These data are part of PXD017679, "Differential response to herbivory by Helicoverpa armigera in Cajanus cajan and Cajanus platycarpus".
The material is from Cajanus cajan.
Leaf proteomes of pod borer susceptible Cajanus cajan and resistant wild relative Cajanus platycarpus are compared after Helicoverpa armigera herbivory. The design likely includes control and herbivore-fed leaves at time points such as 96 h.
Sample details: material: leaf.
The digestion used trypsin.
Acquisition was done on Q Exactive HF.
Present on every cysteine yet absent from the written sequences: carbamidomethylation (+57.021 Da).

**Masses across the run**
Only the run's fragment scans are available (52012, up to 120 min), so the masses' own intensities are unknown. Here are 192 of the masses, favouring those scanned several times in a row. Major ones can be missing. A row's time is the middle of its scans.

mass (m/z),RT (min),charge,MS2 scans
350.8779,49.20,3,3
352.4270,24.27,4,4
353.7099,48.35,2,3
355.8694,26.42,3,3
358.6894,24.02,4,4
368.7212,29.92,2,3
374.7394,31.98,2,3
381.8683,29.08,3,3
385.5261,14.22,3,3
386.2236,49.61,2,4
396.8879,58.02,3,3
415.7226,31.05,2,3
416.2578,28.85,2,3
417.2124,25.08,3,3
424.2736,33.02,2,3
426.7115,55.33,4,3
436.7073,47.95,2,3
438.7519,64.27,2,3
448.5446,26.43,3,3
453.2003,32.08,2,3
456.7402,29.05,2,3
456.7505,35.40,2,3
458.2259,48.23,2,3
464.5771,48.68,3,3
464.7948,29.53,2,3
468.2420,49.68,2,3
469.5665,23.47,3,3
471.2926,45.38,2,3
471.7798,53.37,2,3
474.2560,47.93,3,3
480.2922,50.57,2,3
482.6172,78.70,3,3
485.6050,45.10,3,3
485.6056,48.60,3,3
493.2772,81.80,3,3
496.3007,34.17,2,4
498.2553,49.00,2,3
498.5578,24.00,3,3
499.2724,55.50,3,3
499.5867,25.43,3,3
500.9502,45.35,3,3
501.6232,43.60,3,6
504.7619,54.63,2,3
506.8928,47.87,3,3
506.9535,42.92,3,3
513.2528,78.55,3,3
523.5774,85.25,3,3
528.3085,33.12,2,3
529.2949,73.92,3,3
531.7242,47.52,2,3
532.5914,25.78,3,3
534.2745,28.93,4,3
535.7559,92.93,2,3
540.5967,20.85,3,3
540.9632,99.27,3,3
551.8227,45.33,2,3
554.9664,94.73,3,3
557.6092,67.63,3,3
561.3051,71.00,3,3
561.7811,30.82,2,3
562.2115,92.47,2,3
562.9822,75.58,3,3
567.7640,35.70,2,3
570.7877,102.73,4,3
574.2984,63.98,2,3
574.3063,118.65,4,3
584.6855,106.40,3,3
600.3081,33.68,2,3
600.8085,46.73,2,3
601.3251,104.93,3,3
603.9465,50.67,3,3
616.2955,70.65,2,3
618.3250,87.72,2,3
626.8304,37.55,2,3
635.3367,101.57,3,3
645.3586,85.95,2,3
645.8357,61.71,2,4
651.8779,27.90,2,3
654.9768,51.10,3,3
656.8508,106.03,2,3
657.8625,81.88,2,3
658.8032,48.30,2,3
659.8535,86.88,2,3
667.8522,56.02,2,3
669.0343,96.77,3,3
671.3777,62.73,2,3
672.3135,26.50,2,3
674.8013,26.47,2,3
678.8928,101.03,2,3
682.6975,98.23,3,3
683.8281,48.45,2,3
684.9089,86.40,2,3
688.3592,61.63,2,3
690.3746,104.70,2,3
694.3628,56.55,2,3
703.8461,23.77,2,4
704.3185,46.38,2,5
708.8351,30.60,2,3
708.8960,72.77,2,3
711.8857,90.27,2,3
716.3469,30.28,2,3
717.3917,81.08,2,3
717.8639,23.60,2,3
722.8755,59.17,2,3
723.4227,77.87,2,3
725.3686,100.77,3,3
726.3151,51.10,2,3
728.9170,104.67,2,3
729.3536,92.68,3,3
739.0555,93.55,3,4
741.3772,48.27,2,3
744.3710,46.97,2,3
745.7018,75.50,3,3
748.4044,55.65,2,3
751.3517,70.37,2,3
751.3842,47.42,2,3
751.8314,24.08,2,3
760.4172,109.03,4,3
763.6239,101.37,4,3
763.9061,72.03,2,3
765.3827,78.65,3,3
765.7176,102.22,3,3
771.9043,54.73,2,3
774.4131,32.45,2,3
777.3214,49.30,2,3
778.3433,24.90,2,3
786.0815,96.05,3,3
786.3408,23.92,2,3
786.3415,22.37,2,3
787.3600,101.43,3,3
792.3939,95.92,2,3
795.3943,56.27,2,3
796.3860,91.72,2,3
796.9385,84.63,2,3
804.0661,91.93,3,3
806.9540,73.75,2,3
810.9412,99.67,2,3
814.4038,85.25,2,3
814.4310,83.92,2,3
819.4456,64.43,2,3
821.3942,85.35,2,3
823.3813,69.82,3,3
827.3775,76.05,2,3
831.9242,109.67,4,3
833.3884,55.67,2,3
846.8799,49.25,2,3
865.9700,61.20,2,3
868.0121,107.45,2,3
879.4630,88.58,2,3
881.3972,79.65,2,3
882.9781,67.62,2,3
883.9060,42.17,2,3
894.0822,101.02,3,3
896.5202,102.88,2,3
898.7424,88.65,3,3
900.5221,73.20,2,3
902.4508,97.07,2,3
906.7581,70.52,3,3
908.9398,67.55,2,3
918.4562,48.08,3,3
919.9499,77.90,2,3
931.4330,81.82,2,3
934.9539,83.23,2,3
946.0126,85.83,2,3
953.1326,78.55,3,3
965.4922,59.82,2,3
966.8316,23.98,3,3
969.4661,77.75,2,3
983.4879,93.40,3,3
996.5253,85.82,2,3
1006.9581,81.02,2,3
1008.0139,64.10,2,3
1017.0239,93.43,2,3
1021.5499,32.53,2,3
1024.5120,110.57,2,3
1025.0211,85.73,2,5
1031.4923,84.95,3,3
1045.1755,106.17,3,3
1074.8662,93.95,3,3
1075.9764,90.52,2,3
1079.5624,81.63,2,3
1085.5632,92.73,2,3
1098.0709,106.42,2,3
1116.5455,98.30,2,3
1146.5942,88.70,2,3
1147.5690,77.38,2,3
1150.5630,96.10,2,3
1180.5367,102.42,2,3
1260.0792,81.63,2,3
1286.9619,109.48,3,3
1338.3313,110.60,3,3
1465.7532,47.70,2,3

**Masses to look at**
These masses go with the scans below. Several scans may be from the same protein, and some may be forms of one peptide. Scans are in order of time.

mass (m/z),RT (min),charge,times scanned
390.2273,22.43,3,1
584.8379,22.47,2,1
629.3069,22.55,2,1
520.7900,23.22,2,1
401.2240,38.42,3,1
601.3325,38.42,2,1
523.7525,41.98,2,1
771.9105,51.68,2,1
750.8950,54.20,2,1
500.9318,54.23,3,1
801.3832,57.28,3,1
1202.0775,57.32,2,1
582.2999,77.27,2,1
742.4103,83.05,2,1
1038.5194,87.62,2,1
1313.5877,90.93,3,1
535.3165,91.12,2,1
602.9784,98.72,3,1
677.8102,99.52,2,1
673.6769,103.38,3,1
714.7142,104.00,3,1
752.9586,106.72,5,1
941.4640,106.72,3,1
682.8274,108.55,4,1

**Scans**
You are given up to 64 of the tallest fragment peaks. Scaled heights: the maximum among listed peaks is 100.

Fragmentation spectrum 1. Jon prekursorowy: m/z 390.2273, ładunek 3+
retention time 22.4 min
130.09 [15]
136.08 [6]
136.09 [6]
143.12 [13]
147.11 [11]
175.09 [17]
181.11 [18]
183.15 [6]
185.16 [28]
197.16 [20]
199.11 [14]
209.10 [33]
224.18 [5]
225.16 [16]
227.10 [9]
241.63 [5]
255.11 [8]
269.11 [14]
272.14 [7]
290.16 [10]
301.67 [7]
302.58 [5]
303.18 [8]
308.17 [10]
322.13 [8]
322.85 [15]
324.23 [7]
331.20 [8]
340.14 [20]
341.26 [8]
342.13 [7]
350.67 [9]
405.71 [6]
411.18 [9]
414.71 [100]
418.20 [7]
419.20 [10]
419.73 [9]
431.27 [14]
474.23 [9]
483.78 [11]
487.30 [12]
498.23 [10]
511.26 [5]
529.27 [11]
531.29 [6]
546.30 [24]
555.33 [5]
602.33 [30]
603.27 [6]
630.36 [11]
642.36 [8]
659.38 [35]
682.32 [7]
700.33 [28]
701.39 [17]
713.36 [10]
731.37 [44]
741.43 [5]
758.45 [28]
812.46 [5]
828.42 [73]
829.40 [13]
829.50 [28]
Peak identities: 130.09 is y1-17 | 147.11 is y1 | 224.18 is b2-18 | 225.16 is b2-17 | 301.67 is y5^2+ | 324.23 is b3-17 | 331.20 is y3 | 341.26 is b3 | 342.13 is int. PED | 405.71 is y7-18^2+ | 414.71 is y7^2+ | 487.30 is y4 | 498.23 is int. PEDR | 602.33 is y5 | 682.32 is int. PEDRPS | 713.36 is y6-18 | 731.37 is y6 | 828.42 is y7
Best match: KLVPEDRPSK (prob. 99%)
Protein: Ubiquitin carboxyl-terminal hydrolase (KK1_044075, A0A151QXE0)
Probable co-eluting peptide: AMHAVIDRQK/3 at m/z 390.21, with 340.14 is b3 | 411.18 is b4 | 431.27 is y3 | 546.30 is y4 | 659.38 is y5 | 758.45 is y6

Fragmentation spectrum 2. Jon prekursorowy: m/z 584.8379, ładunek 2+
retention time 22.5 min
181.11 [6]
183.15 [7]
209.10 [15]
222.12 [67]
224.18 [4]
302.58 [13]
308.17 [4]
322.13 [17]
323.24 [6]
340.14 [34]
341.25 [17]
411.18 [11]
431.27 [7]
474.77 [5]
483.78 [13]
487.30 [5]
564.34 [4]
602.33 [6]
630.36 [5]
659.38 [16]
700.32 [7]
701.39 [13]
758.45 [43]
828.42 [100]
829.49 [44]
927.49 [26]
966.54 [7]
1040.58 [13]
Same neutral mass as scan 1, at another charge and at about the same time. Shared peaks include scan 1's b3, y4, y5 and y7.
Peak identities: 224.18 is b2-18 | 323.24 is b3-18 | 341.25 is b3 | 487.30 is y4 | 602.33 is y5 | 828.42 is y7 | 927.49 is y8 | 1040.58 is y9
Best match: KLVPEDRPSK (prob. 99%)
Protein: Ubiquitin carboxyl-terminal hydrolase (KK1_044075, A0A151QXE0)
Probable co-eluting peptide: AMHAVIDRQK/2 at m/z 584.82, with 340.14 is b3 | 411.18 is b4 | 431.27 is y3 | 659.38 is y5 | 758.45 is y6 | 829.49 is y7 | 966.54 is y8

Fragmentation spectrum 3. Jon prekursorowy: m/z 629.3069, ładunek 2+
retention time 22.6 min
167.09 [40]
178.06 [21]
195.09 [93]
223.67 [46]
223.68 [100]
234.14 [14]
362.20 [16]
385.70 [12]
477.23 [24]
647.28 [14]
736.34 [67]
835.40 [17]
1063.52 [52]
Peak identities: 167.09 is a2 | 195.09 is b2 | 234.14 is y2 | 362.20 is y3 | 477.23 is y4 | 1063.52 is y10
Best match: GHGSETIVDQSK (prob. 90%)
Protein: Ubiquitin carboxyl-terminal hydrolase (KK1_044075, A0A151QXE0)

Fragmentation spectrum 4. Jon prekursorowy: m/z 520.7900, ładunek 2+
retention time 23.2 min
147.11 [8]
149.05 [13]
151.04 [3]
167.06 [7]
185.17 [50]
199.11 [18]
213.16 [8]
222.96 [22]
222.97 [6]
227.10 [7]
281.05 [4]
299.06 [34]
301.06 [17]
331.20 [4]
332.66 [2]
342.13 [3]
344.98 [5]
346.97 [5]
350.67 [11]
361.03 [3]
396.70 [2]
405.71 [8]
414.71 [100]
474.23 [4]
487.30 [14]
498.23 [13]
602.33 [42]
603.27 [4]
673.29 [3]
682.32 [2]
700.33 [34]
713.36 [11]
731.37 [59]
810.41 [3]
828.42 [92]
Relative to scan 1, the neutral mass is about 128.09 Da lighter. Shared peaks include that scan's y1, y3, y4, y5, y6, y7 and y7^2+. Moved by the same mass: scan 1's b3 to 213.16 (b2 here).
Peak identities: 147.11 is y1 | 185.17 is a2 | 199.11 is int. PE-28 | 213.16 is b2 | 227.10 is int. PE | 331.20 is y3 | 342.13 is int. PED | 405.71 is y7-18^2+ | 414.71 is y7^2+ | 487.30 is y4 | 498.23 is int. PEDR | 602.33 is y5 | 682.32 is int. PEDRPS | 713.36 is y6-18 | 731.37 is y6 | 810.41 is y7-18 | 828.42 is y7
Best match: LVPEDRPSK (prob. 99%)
Protein: Ubiquitin carboxyl-terminal hydrolase (KK1_044075, A0A151QXE0)

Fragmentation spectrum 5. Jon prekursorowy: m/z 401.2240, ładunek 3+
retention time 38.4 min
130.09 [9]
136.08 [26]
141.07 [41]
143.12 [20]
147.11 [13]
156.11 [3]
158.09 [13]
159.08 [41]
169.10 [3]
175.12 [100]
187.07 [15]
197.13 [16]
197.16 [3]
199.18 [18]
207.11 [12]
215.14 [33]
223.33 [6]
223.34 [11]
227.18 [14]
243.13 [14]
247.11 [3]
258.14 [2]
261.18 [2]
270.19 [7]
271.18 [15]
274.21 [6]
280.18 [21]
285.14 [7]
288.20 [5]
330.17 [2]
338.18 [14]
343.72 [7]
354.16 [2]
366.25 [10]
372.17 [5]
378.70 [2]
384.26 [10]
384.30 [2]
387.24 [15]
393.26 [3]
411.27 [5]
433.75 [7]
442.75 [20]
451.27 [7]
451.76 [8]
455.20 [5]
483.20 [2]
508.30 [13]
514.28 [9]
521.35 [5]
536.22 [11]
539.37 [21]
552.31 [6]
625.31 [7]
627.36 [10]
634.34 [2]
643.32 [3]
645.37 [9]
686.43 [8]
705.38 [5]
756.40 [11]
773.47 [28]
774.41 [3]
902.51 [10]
Peak identities: 130.09 is y1-17 | 147.11 is y1 | 159.08 is a2 | 187.07 is b2 | 270.19 is y4^2+ | 330.17 is int. LES | 343.72 is y5^2+ | 354.16 is int. SFH-18 | 372.17 is int. SFH | 384.30 is y3-18 | 387.24 is y6^2+ | 393.26 is int. HK[Methyl]L | 442.75 is y7-18^2+ | 451.76 is y7^2+ | 508.30 is y8^2+ | 514.28 is int. SFHK[Methyl] | 521.35 is y4-18 | 539.37 is y4 | 686.43 is y5 | 773.47 is y6 | 902.51 is y7
Best match: GELESFHK[Methyl]LK (prob. 50%); alternatively GELESFHKLK[Methyl] (prob. 15%); alternatively something else (prob. 35%)
Protein: Ubiquitin carboxyl-terminal hydrolase (KK1_044075, A0A151QXE0), if the peptide is right

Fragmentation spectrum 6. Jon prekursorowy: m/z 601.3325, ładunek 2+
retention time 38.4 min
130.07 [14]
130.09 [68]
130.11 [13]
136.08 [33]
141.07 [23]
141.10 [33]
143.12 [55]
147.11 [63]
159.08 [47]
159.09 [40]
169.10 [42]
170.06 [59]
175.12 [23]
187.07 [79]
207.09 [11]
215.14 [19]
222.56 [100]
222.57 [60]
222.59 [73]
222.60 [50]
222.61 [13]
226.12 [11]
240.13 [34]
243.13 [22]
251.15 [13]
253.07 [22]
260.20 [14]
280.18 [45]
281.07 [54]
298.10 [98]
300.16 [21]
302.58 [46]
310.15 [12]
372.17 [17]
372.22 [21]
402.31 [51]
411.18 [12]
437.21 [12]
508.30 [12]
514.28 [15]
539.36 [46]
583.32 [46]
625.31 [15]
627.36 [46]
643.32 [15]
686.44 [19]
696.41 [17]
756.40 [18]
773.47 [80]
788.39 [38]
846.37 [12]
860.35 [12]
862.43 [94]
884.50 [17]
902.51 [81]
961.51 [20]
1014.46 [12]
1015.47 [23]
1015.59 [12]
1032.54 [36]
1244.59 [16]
Peak identities: 130.09 is y1-17 | 147.11 is y1 | 159.08 is a2 | 187.07 is b2 | 260.20 is y2 | 300.16 is b3 | 372.17 is int. SFH | 402.31 is y3 | 508.30 is y8^2+ | 514.28 is int. SFHK[Methyl] | 539.36 is y4 | 686.44 is y5 | 773.47 is y6 | 884.50 is y7-18 | 902.51 is y7 | 1015.59 is y8
Best match: GELESFHK[Methyl]LK (prob. 90%)
Protein: Ubiquitin carboxyl-terminal hydrolase (KK1_044075, A0A151QXE0)

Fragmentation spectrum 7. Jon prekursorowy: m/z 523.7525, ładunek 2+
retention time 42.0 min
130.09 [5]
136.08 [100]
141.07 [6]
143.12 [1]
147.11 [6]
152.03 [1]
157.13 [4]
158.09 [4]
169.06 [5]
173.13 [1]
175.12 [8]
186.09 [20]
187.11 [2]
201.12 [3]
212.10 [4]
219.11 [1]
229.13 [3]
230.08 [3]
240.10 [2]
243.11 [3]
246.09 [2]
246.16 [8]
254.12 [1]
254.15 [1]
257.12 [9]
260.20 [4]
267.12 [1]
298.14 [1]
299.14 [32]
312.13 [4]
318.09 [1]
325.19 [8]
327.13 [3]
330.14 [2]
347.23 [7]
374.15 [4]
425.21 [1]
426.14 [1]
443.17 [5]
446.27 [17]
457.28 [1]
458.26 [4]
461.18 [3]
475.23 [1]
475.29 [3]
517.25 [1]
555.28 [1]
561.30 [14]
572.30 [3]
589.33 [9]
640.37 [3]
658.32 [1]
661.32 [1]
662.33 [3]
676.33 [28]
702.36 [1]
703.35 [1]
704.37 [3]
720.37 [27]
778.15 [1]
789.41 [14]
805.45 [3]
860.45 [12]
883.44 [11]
Peak identities: 130.09 is y1-17 | 136.08 is immonium Y | 147.11 is y1 | 173.13 is int. SL-28 | 201.12 is int. SL | 243.11 is int. NQ | 246.09 is int. MN | 260.20 is y2 | 299.14 is a2 | 312.13 is int. NQS-18 | 327.13 is b2 | 330.14 is int. NQS | 347.23 is y3 | 374.15 is int. MNQ | 457.28 is y4-18 | 458.26 is y4-17 | 461.18 is int. MNQS | 475.29 is y4 | 572.30 is y5-17 | 589.33 is y5 | 702.36 is y6-18 | 703.35 is y6-17 | 720.37 is y6 | 883.44 is y7
Best match: YYMNQSLK (prob. 99%)
Protein: Ubiquitin carboxyl-terminal hydrolase (KK1_044075, A0A151QXE0)

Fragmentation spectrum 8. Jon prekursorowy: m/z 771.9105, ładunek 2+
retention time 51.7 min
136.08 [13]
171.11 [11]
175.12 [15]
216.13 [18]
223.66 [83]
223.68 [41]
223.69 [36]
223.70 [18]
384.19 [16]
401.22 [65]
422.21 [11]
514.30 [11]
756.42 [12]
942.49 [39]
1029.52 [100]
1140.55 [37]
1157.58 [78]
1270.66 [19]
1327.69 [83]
Peak identities: 171.11 is int. GL | 175.12 is y1 | 216.13 is b2 | 384.19 is y3-17 | 401.22 is y3 | 514.30 is b5 | 756.42 is y6 | 942.49 is y8 | 1029.52 is b10 | 1140.55 is y10-17 | 1157.58 is y10 | 1270.66 is y11 | 1327.69 is y12
Best match: SKGLQSGEELLPER (prob. 99%)
Protein: Ubiquitin carboxyl-terminal hydrolase (KK1_044075, A0A151QXE0)

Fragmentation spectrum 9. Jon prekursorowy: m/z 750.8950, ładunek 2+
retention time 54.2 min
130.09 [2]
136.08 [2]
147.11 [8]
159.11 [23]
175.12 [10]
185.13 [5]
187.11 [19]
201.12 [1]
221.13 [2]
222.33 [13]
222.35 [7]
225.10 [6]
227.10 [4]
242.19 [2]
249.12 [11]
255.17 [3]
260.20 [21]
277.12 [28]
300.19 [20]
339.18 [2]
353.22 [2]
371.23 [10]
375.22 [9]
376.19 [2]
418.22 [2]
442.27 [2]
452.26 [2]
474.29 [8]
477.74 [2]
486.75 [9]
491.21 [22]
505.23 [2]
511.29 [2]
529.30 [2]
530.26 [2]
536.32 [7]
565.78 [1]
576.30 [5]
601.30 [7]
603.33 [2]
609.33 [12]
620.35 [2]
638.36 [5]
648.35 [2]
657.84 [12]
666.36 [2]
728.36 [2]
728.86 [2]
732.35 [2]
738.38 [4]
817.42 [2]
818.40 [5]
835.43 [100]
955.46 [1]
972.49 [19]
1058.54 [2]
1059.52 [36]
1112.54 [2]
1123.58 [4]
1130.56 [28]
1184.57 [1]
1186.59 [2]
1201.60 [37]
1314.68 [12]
Peak identities: 159.11 is a2 | 175.12 is y1 | 185.13 is int. IA | 187.11 is b2 | 201.12 is int. SI | 225.10 is int. SH | 227.10 is int. PE | 249.12 is int. EF-28 | 277.12 is int. EF | 300.19 is b3 | 353.22 is b4-18 | 371.23 is b4 | 418.22 is y7^2+ | 442.27 is b5 | 477.74 is y8-18^2+ | 486.75 is y8^2+ | 511.29 is b6-18 | 529.30 is b6 | 530.26 is y9^2+ | 565.78 is y10^2+ | 601.30 is y11^2+ | 609.33 is y5 | 638.36 is a7 | 648.35 is b7-18 | 657.84 is y12^2+ | 666.36 is b7 | 738.38 is y6 | 817.42 is y7-18 | 818.40 is y7-17 | 835.43 is y7 | 955.46 is y8-17 | 972.49 is y8 | 1059.52 is y9 | 1112.54 is y10-18 | 1130.56 is y10 | 1184.57 is y11-17 | 1201.60 is y11 | 1314.68 is y12
Best match: SVIAASHPEFSSIR (prob. 99%)
Protein: Ubiquitin carboxyl-terminal hydrolase (KK1_044075, A0A151QXE0)

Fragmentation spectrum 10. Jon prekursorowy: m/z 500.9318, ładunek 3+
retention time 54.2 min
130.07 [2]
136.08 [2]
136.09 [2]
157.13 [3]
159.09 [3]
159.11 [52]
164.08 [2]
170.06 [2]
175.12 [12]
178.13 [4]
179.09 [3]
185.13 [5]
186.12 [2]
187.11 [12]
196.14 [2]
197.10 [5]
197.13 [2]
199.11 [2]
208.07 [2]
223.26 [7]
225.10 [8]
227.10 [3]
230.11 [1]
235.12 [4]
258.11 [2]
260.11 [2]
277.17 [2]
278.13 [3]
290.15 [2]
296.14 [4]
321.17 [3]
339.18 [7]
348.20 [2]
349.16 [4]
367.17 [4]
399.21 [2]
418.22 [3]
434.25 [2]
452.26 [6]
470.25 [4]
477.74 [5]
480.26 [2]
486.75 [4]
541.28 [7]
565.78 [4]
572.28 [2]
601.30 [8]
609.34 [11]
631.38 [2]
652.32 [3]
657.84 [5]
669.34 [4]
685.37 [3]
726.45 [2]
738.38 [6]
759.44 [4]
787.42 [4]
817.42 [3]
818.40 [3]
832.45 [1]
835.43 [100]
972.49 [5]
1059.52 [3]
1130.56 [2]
The same neutral mass as scan 9, at another charge and at about the same time. The peaks in common include scan 9's y7^2+, y8, y8^2+, y9, y10, y10^2+, y11^2+ and y12^2+.
Peak identities: 157.13 is int. IA-28 | 159.11 is a2 | 175.12 is y1 | 185.13 is int. IA | 187.11 is b2 | 197.10 is int. SH-28 | 199.11 is int. PE-28 | 225.10 is int. SH | 227.10 is int. PE | 230.11 is int. AAS | 235.12 is int. HP | 278.13 is int. ASH-18 | 296.14 is int. ASH | 367.17 is int. AASH | 418.22 is y7^2+ | 477.74 is y8-18^2+ | 486.75 is y8^2+ | 565.78 is y10^2+ | 601.30 is y11^2+ | 609.34 is y5 | 657.84 is y12^2+ | 738.38 is y6 | 817.42 is y7-18 | 818.40 is y7-17 | 835.43 is y7 | 972.49 is y8 | 1059.52 is y9 | 1130.56 is y10
Best match: SVIAASHPEFSSIR (prob. 99%)
Protein: Ubiquitin carboxyl-terminal hydrolase (KK1_044075, A0A151QXE0)

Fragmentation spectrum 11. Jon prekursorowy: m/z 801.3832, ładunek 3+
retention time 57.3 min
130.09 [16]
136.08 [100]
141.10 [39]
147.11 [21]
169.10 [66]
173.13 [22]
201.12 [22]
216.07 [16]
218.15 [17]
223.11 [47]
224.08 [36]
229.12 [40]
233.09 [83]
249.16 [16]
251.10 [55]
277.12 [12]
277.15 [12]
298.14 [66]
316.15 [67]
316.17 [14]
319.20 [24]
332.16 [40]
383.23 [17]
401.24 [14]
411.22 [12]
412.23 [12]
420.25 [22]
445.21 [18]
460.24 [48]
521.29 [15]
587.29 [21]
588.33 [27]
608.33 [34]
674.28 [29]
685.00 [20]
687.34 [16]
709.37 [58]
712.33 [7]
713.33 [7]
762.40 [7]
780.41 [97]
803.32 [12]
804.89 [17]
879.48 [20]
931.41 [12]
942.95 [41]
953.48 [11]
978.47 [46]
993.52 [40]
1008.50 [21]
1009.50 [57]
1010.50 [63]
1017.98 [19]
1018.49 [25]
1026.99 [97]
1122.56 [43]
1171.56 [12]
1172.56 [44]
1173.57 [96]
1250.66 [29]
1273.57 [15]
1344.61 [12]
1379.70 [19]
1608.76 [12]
Peak identities: 130.09 is y1-17 | 136.08 is immonium Y | 141.10 is int. PA-28 | 147.11 is y1 | 169.10 is int. PA | 201.12 is y2-17 | 218.15 is y2 | 223.11 is a2 | 233.09 is b2-18 | 251.10 is b2 | 277.12 is int. FE | 316.17 is int. PAF | 319.20 is y3 | 332.16 is b3-18 | 420.25 is y4 | 445.21 is int. PAFE | 521.29 is y5 | 608.33 is y6 | 674.28 is int. PAFEND | 685.00 is y19^3+ | 709.37 is y7 | 762.40 is y8-18 | 780.41 is y8 | 804.89 is y15^2+ | 879.48 is y9 | 942.95 is y17^2+ | 978.47 is y18^2+ | 993.52 is y10 | 1017.98 is y19-18^2+ | 1018.49 is y19-18^2+ isotope | 1026.99 is y19^2+ | 1122.56 is y11 | 1250.66 is y12 | 1379.70 is y13 | 1608.76 is y15
Best match: YSVPAFENDEKENVATSTTTAK (prob. 99%)
Protein: Ubiquitin carboxyl-terminal hydrolase (KK1_044075, A0A151QXE0)

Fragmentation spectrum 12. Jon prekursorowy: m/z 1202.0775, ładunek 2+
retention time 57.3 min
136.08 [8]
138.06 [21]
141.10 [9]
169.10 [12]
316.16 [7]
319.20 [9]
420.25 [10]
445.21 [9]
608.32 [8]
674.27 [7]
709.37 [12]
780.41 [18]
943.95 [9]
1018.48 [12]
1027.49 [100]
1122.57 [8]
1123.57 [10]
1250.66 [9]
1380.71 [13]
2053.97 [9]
Peak identities: 136.08 is immonium Y | 316.16 is int. PAF | 319.20 is y3 | 420.25 is y4 | 445.21 is int. PAFE | 608.32 is y6 | 709.37 is y7 | 780.41 is y8 | 1018.48 is y19-17^2+ | 1122.57 is y11 | 1123.57 is y11 isotope | 1250.66 is y12
Best match: YSVPAFENDEKENVATSTTTAK picked at isotope +1 (prob. 55%); alternatively YSVPAFEN[Deamidated]DEKENVATSTTTAK (prob. 35%); alternatively something else (prob. 10%)
Protein: Ubiquitin carboxyl-terminal hydrolase (KK1_044075, A0A151QXE0)

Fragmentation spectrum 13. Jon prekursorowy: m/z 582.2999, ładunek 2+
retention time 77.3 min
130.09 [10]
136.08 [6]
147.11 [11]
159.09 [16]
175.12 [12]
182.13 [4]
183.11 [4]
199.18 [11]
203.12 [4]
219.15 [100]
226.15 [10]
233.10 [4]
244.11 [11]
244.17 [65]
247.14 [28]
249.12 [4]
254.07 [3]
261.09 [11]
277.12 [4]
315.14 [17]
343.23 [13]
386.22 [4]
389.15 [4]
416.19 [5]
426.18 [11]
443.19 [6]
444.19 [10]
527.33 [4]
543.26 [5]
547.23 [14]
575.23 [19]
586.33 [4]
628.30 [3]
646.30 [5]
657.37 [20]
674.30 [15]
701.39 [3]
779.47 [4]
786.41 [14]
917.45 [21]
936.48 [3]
Peak identities: 130.09 is y1-17 | 147.11 is y1 | 159.09 is immonium W | 219.15 is a2 | 226.15 is y2-18 | 233.10 is int. ME-28 | 244.11 is int. GW | 244.17 is y2 | 247.14 is b2 | 261.09 is int. ME | 315.14 is int. AGW | 343.23 is y3 | 389.15 is int. MEAG | 444.19 is int. EAGW | 586.33 is y5 | 657.37 is y6 | 786.41 is y7 | 917.45 is y8
Best match: FVMEAGWVPK (prob. 99%)
Protein: Ubiquitin carboxyl-terminal hydrolase (KK1_044075, A0A151QXE0)

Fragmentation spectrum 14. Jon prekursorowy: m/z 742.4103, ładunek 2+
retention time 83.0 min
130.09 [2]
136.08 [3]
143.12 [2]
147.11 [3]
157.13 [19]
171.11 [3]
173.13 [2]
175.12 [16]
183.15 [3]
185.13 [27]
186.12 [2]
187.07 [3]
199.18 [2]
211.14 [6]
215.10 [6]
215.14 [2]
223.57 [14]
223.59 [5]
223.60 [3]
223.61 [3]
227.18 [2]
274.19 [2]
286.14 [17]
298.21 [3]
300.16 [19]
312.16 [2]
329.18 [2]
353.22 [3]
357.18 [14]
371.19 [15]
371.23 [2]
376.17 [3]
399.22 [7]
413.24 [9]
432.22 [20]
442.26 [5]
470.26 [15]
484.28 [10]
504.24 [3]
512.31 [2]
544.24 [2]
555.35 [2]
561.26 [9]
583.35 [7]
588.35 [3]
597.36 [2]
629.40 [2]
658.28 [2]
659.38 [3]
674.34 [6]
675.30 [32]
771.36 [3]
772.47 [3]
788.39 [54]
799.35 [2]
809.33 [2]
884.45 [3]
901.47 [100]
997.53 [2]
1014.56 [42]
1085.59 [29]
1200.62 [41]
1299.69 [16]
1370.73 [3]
Peak identities: 143.12 is int. AV-28 | 157.13 is a2 | 171.11 is int. AV | 175.12 is y1 | 185.13 is b2 | 187.07 is int. DA | 199.18 is int. IL-28 | 215.10 is int. VD | 227.18 is int. IL | 286.14 is int. AVD | 298.21 is int. AIL | 300.16 is int. DAI | 357.18 is int. LNE | 371.23 is a4 | 399.22 is b4 | 413.24 is int. DAIL | 432.22 is y4 | 442.26 is a5 | 470.26 is b5 | 544.24 is y5-17 | 555.35 is a6 | 561.26 is y5 | 583.35 is b6 | 658.28 is y6-17 | 675.30 is y6 | 771.36 is y7-17 | 788.39 is y7 | 884.45 is y8-17 | 901.47 is y8 | 997.53 is y9-17 | 1014.56 is y9 | 1085.59 is y10 | 1200.62 is y11 | 1299.69 is y12 | 1370.73 is y13
Best match: LAVDAILLNEGAER (prob. 99%)
Protein: Ubiquitin carboxyl-terminal hydrolase (KK1_044075, A0A151QXE0)

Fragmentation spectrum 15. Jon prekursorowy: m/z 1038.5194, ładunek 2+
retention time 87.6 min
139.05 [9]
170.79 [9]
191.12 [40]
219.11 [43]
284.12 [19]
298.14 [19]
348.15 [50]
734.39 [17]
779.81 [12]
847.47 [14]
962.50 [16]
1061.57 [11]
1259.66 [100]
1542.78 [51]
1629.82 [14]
Peak identities: 191.12 is a2 | 219.11 is b2 | 284.12 is int. PAD | 348.15 is b3 | 734.39 is y6 | 847.47 is y7 | 962.50 is y8 | 1061.57 is y9 | 1259.66 is y11 | 1542.78 is y14 | 1629.82 is y15
Best match: AFEVSPADPTVDLNMQLTK (prob. 99%)
Protein: Ubiquitin carboxyl-terminal hydrolase (KK1_044075, A0A151QXE0)

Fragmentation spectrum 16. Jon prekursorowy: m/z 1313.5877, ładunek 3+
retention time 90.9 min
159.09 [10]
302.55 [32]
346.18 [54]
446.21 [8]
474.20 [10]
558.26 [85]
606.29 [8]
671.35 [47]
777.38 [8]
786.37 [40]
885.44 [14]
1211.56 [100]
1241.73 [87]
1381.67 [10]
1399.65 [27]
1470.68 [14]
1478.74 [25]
Peak identities: 159.09 is immonium W | 346.18 is y4 | 446.21 is a4 | 474.20 is b4 | 558.26 is y6 | 606.29 is y12^2+ | 671.35 is y7 | 786.37 is y8 | 885.44 is y9 | 1211.56 is y12 | 1399.65 is y14 | 1470.68 is y15
Best match: ATDWIFNNPDASVTNMDATTSNTASTPNDVDLPDGGGR picked at isotope +1 (prob. 60%); alternatively something else (prob. 40%)
Protein: Ubiquitin carboxyl-terminal hydrolase (KK1_044075, A0A151QXE0), if the peptide is right

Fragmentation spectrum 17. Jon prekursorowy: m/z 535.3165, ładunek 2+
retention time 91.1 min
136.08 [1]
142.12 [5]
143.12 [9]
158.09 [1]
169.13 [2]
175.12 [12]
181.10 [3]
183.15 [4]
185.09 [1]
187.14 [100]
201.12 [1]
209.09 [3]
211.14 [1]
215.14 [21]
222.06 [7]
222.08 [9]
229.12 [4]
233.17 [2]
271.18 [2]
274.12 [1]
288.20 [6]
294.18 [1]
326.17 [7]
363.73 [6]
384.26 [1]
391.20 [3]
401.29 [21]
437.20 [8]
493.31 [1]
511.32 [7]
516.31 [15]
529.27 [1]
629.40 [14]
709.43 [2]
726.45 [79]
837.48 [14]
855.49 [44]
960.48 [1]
Peak identities: 158.09 is y1-17 | 175.12 is y1 | 183.15 is int. PL-28 | 187.14 is a2 | 201.12 is int. LD-28 | 211.14 is int. PL | 215.14 is b2 | 229.12 is int. LD | 271.18 is y2-17 | 288.20 is y2 | 326.17 is b3-18 | 363.73 is y6^2+ | 384.26 is y3-17 | 401.29 is y3 | 516.31 is y4 | 629.40 is y5 | 709.43 is y6-17 | 726.45 is y6 | 837.48 is y7-18 | 855.49 is y7
Best match: TIEPLDLLR (prob. 99%)
Protein: Ubiquitin carboxyl-terminal hydrolase (KK1_044075, A0A151QXE0)

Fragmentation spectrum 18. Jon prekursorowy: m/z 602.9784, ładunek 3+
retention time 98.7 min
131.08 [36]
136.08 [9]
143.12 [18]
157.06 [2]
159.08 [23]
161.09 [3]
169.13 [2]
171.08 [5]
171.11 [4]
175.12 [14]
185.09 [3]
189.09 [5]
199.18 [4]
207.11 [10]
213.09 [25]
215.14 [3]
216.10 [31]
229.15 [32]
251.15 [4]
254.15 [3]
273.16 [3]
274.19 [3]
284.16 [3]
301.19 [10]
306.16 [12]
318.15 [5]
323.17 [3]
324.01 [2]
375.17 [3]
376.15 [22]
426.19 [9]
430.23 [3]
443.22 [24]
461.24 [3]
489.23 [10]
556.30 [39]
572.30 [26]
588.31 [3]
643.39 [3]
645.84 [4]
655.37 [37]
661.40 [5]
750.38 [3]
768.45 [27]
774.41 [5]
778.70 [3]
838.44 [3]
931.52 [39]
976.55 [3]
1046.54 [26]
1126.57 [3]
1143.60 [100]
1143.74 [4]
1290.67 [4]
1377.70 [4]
Peak identities: 131.08 is a2 | 136.08 is immonium Y | 143.12 is int. GL-28 | 159.08 is b2 | 161.09 is int. TS-28 | 171.08 is int. TS-18 | 171.11 is int. GL | 175.12 is y1 | 185.09 is int. PD-28 | 189.09 is int. TS | 213.09 is int. PD | 215.14 is int. LT | 216.10 is b3 | 251.15 is int. LH | 306.16 is y2 | 376.15 is int. PDY | 426.19 is y3-17 | 430.23 is b5 | 443.22 is y3 | 489.23 is int. PDYL | 556.30 is y4 | 572.30 is y9^2+ | 588.31 is int. PDYLV | 645.84 is y10^2+ | 655.37 is y5 | 768.45 is y6 | 931.52 is y7 | 1046.54 is y8 | 1126.57 is y9-17 | 1143.60 is y9 | 1290.67 is y10 | 1377.70 is y11
Best match: SAGLTSFPDYLVLHMR (prob. 99%)
Protein: Ubiquitin carboxyl-terminal hydrolase (KK1_044075, A0A151QXE0)

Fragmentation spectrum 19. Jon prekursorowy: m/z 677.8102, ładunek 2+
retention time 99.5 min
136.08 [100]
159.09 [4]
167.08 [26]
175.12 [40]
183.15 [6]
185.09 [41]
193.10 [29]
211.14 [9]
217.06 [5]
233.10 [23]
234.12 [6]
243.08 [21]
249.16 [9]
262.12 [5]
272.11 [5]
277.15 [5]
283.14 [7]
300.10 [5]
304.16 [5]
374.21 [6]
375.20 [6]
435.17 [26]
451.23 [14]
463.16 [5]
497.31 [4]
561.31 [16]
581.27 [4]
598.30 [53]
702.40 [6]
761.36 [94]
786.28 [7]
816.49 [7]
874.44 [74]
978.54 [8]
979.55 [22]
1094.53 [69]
Peak identities: 136.08 is immonium Y | 175.12 is y1 | 233.10 is a2 | 243.08 is b2-18 | 249.16 is int. YL-28 | 277.15 is int. YL | 300.10 is b3-18 | 304.16 is y2 | 451.23 is y3 | 463.16 is b4-18 | 581.27 is y4-17 | 598.30 is y4 | 761.36 is y5 | 874.44 is y6 | 1094.53 is y8
Best match: EMGYLYFFER (prob. 99%)
Protein: Ubiquitin carboxyl-terminal hydrolase (KK1_044075, A0A151QXE0)

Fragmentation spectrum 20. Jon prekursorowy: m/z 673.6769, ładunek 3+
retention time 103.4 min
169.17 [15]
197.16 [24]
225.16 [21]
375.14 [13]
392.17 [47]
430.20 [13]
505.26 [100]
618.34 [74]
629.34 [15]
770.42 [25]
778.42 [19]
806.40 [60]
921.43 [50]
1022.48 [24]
Peak identities: 375.14 is y3-17 | 392.17 is y3 | 505.26 is y4 | 618.34 is y5 | 770.42 is b6 | 806.40 is y7 | 921.43 is y8 | 1022.48 is y9
Best match: KDNLWLNLTDGMILCGR (prob. 90%)
Protein: Ubiquitin carboxyl-terminal hydrolase (KK1_044075, A0A151QXE0)

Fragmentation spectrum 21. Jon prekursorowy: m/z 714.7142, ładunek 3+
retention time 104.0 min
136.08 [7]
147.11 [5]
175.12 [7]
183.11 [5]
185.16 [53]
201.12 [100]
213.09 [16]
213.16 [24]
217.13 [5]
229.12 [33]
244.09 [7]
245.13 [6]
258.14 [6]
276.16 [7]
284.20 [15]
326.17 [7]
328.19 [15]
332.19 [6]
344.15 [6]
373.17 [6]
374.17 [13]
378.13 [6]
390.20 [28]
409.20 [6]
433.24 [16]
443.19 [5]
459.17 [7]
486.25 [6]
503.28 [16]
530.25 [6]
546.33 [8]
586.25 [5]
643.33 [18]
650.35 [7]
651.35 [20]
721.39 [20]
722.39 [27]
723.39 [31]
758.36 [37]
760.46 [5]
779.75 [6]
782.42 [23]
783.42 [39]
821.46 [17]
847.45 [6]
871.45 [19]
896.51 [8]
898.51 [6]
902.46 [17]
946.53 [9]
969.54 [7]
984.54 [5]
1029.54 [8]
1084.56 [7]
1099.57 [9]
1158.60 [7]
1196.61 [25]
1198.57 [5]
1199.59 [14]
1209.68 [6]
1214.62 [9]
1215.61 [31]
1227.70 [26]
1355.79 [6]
Peak identities: 136.08 is immonium Y | 175.12 is y1 | 530.25 is y4 | 643.33 is y5 | 758.36 is y6 | 847.45 is b7 | 871.45 is y7 | 946.53 is b8 | 984.54 is y8 | 1158.60 is b10 | 1196.61 is y10
Best match: KLDVYIDVPDIIDISHMR (prob. 99%)
Protein: Ubiquitin carboxyl-terminal hydrolase (KK1_044075, A0A151QXE0)

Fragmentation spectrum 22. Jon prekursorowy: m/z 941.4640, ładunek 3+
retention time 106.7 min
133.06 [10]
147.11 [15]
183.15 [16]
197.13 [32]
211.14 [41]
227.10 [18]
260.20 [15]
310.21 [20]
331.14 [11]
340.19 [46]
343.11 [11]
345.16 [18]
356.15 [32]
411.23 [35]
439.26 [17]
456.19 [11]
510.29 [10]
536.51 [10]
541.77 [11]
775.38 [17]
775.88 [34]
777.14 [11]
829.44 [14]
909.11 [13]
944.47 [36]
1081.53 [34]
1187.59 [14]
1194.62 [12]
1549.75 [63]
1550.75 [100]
Peak identities: 147.11 is y1 | 197.13 is b2 | 260.20 is y2 | 310.21 is b3 | 340.19 is int. PLE | 345.16 is int. ACL | 356.15 is int. PEE | 411.23 is int. PLEA | 439.26 is b4 | 510.29 is b5 | 775.38 is y13^2+ | 829.44 is y7 | 944.47 is y8 | 1081.53 is y9 | 1194.62 is y10 | 1549.75 is y13 | 1550.75 is y13 isotope
Best match: VPLEACLANFSAPEEIHDFYSTALK (prob. 90%)
Protein: Ubiquitin carboxyl-terminal hydrolase (KK1_044075, A0A151QXE0)

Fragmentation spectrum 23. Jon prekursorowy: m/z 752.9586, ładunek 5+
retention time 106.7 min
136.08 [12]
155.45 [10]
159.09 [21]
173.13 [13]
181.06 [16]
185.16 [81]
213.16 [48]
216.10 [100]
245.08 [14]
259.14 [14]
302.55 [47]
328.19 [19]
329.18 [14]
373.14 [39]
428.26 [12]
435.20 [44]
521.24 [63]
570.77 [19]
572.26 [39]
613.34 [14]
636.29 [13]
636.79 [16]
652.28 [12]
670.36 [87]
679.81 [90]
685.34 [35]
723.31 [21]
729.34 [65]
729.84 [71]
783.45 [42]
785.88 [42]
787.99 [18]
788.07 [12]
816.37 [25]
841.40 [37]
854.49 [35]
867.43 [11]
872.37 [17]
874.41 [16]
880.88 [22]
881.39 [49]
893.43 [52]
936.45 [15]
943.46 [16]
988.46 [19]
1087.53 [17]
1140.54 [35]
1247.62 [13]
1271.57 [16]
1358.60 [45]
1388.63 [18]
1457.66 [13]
Peak identities: 159.09 is immonium W | 185.16 is a2 | 213.16 is b2 | 216.10 is int. SQ | 245.08 is int. DE | 328.19 is b3 | 329.18 is int. SQL | 373.14 is int. NEE | 435.20 is y3 | 570.77 is y9^2+ | 572.26 is y4 | 636.29 is y10^2+ | 636.79 is y10^2+ isotope | 679.81 is y11^2+ | 685.34 is y5 | 729.34 is y12^2+ | 729.84 is y12^2+ isotope | 785.88 is y13^2+ | 816.37 is b14^2+ | 841.40 is y14-17^2+ | 872.37 is b15-17^2+ | 880.88 is b15^2+ | 881.39 is b15^2+ isotope | 893.43 is y15^2+ | 936.45 is y7 | 1140.54 is y9 | 1271.57 is y10 | 1358.60 is y11 | 1388.63 is b12 | 1457.66 is y12
Best match: VLDEEDSNKTWANEEIVSQLVSMGFNHLHCQK picked at isotope +3 (prob. 90%)
Protein: Ubiquitin carboxyl-terminal hydrolase (KK1_044075, A0A151QXE0)

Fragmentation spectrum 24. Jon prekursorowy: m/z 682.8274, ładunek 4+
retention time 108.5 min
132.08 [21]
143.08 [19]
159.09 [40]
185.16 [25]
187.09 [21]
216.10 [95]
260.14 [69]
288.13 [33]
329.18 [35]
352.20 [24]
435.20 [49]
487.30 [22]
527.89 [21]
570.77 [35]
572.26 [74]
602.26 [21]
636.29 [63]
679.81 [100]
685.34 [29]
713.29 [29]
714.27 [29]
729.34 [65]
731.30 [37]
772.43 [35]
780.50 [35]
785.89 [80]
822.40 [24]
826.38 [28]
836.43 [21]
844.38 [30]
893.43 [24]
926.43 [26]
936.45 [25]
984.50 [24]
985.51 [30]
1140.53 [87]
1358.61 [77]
Peak identities: 159.09 is immonium W | 216.10 is int. SQ | 260.14 is a2 | 288.13 is b2 | 329.18 is int. SQL | 435.20 is y3 | 570.77 is y9^2+ | 572.26 is y4 | 602.26 is b5 | 636.29 is y10^2+ | 679.81 is y11^2+ | 685.34 is y5 | 713.29 is b6-18 | 714.27 is b6-17 | 729.34 is y12^2+ | 731.30 is b6 | 785.89 is y13^2+ | 822.40 is y6 | 826.38 is b7-18 | 844.38 is b7 | 893.43 is y15^2+ | 926.43 is b8-17 | 936.45 is y7 | 1140.53 is y9 | 1358.61 is y11
Best match: TWANEEIVSQLVSMGFNHLHCQK (prob. 99%)
Protein: Ubiquitin carboxyl-terminal hydrolase (KK1_044075, A0A151QXE0)

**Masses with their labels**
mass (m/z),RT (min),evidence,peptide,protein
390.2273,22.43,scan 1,KLVPEDRPSK,Ubiquitin carboxyl-terminal hydrolase (A0A151QXE0)
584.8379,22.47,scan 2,KLVPEDRPSK,Ubiquitin carboxyl-terminal hydrolase (A0A151QXE0)
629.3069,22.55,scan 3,GHGSETIVDQSK,Ubiquitin carboxyl-terminal hydrolase (A0A151QXE0)
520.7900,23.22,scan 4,LVPEDRPSK,Ubiquitin carboxyl-terminal hydrolase (A0A151QXE0)
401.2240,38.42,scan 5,GELESFHK[Methyl]LK (only a guess),"Ubiquitin carboxyl-terminal hydrolase (A0A151QXE0), if the peptide is right"
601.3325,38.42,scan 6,GELESFHK[Methyl]LK,Ubiquitin carboxyl-terminal hydrolase (A0A151QXE0)
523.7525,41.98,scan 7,YYMNQSLK,Ubiquitin carboxyl-terminal hydrolase (A0A151QXE0)
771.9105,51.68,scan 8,SKGLQSGEELLPER,Ubiquitin carboxyl-terminal hydrolase (A0A151QXE0)
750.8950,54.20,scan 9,SVIAASHPEFSSIR,Ubiquitin carboxyl-terminal hydrolase (A0A151QXE0)
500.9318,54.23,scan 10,SVIAASHPEFSSIR,Ubiquitin carboxyl-terminal hydrolase (A0A151QXE0)
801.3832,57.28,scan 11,YSVPAFENDEKENVATSTTTAK,Ubiquitin carboxyl-terminal hydrolase (A0A151QXE0)
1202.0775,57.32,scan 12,YSVPAFENDEKENVATSTTTAK picked at isotope +1 (uncertain),Ubiquitin carboxyl-terminal hydrolase (A0A151QXE0)
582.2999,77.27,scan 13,FVMEAGWVPK,Ubiquitin carboxyl-terminal hydrolase (A0A151QXE0)
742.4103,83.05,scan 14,LAVDAILLNEGAER,Ubiquitin carboxyl-terminal hydrolase (A0A151QXE0)
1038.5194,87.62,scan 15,AFEVSPADPTVDLNMQLTK,Ubiquitin carboxyl-terminal hydrolase (A0A151QXE0)
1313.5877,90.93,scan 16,ATDWIFNNPDASVTNMDATTSNTASTPNDVDLPDGGGR picked at isotope +1 (uncertain),"Ubiquitin carboxyl-terminal hydrolase (A0A151QXE0), if the peptide is right"
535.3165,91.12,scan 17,TIEPLDLLR,Ubiquitin carboxyl-terminal hydrolase (A0A151QXE0)
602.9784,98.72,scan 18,SAGLTSFPDYLVLHMR,Ubiquitin carboxyl-terminal hydrolase (A0A151QXE0)
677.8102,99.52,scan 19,EMGYLYFFER,Ubiquitin carboxyl-terminal hydrolase (A0A151QXE0)
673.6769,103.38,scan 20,KDNLWLNLTDGMILCGR,Ubiquitin carboxyl-terminal hydrolase (A0A151QXE0)
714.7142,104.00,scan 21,KLDVYIDVPDIIDISHMR,Ubiquitin carboxyl-terminal hydrolase (A0A151QXE0)
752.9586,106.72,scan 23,VLDEEDSNKTWANEEIVSQLVSMGFNHLHCQK picked at isotope +3,Ubiquitin carboxyl-terminal hydrolase (A0A151QXE0)
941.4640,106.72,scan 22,VPLEACLANFSAPEEIHDFYSTALK,Ubiquitin carboxyl-terminal hydrolase (A0A151QXE0)
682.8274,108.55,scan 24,TWANEEIVSQLVSMGFNHLHCQK,Ubiquitin carboxyl-terminal hydrolase (A0A151QXE0)

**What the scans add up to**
- Scans 1, 2, 3, 4, 6, 7, 8, 9, 10, 11, 12, 13, 14, 15, 17, 18, 19, 20, 21, 22, 23 and 24: 19 peptides of Ubiquitin carboxyl-terminal hydrolase (KK1_044075, A0A151QXE0). These scans cover residues 2-10, 78-87, 135-148, 191-207, 341-348, 350-368, 378-399, 410-423, 492-501, 521-545, 553-568, 570-643, 676-687 and 798-807 of its 809 residues. Scans 5 and 16 may belong here too.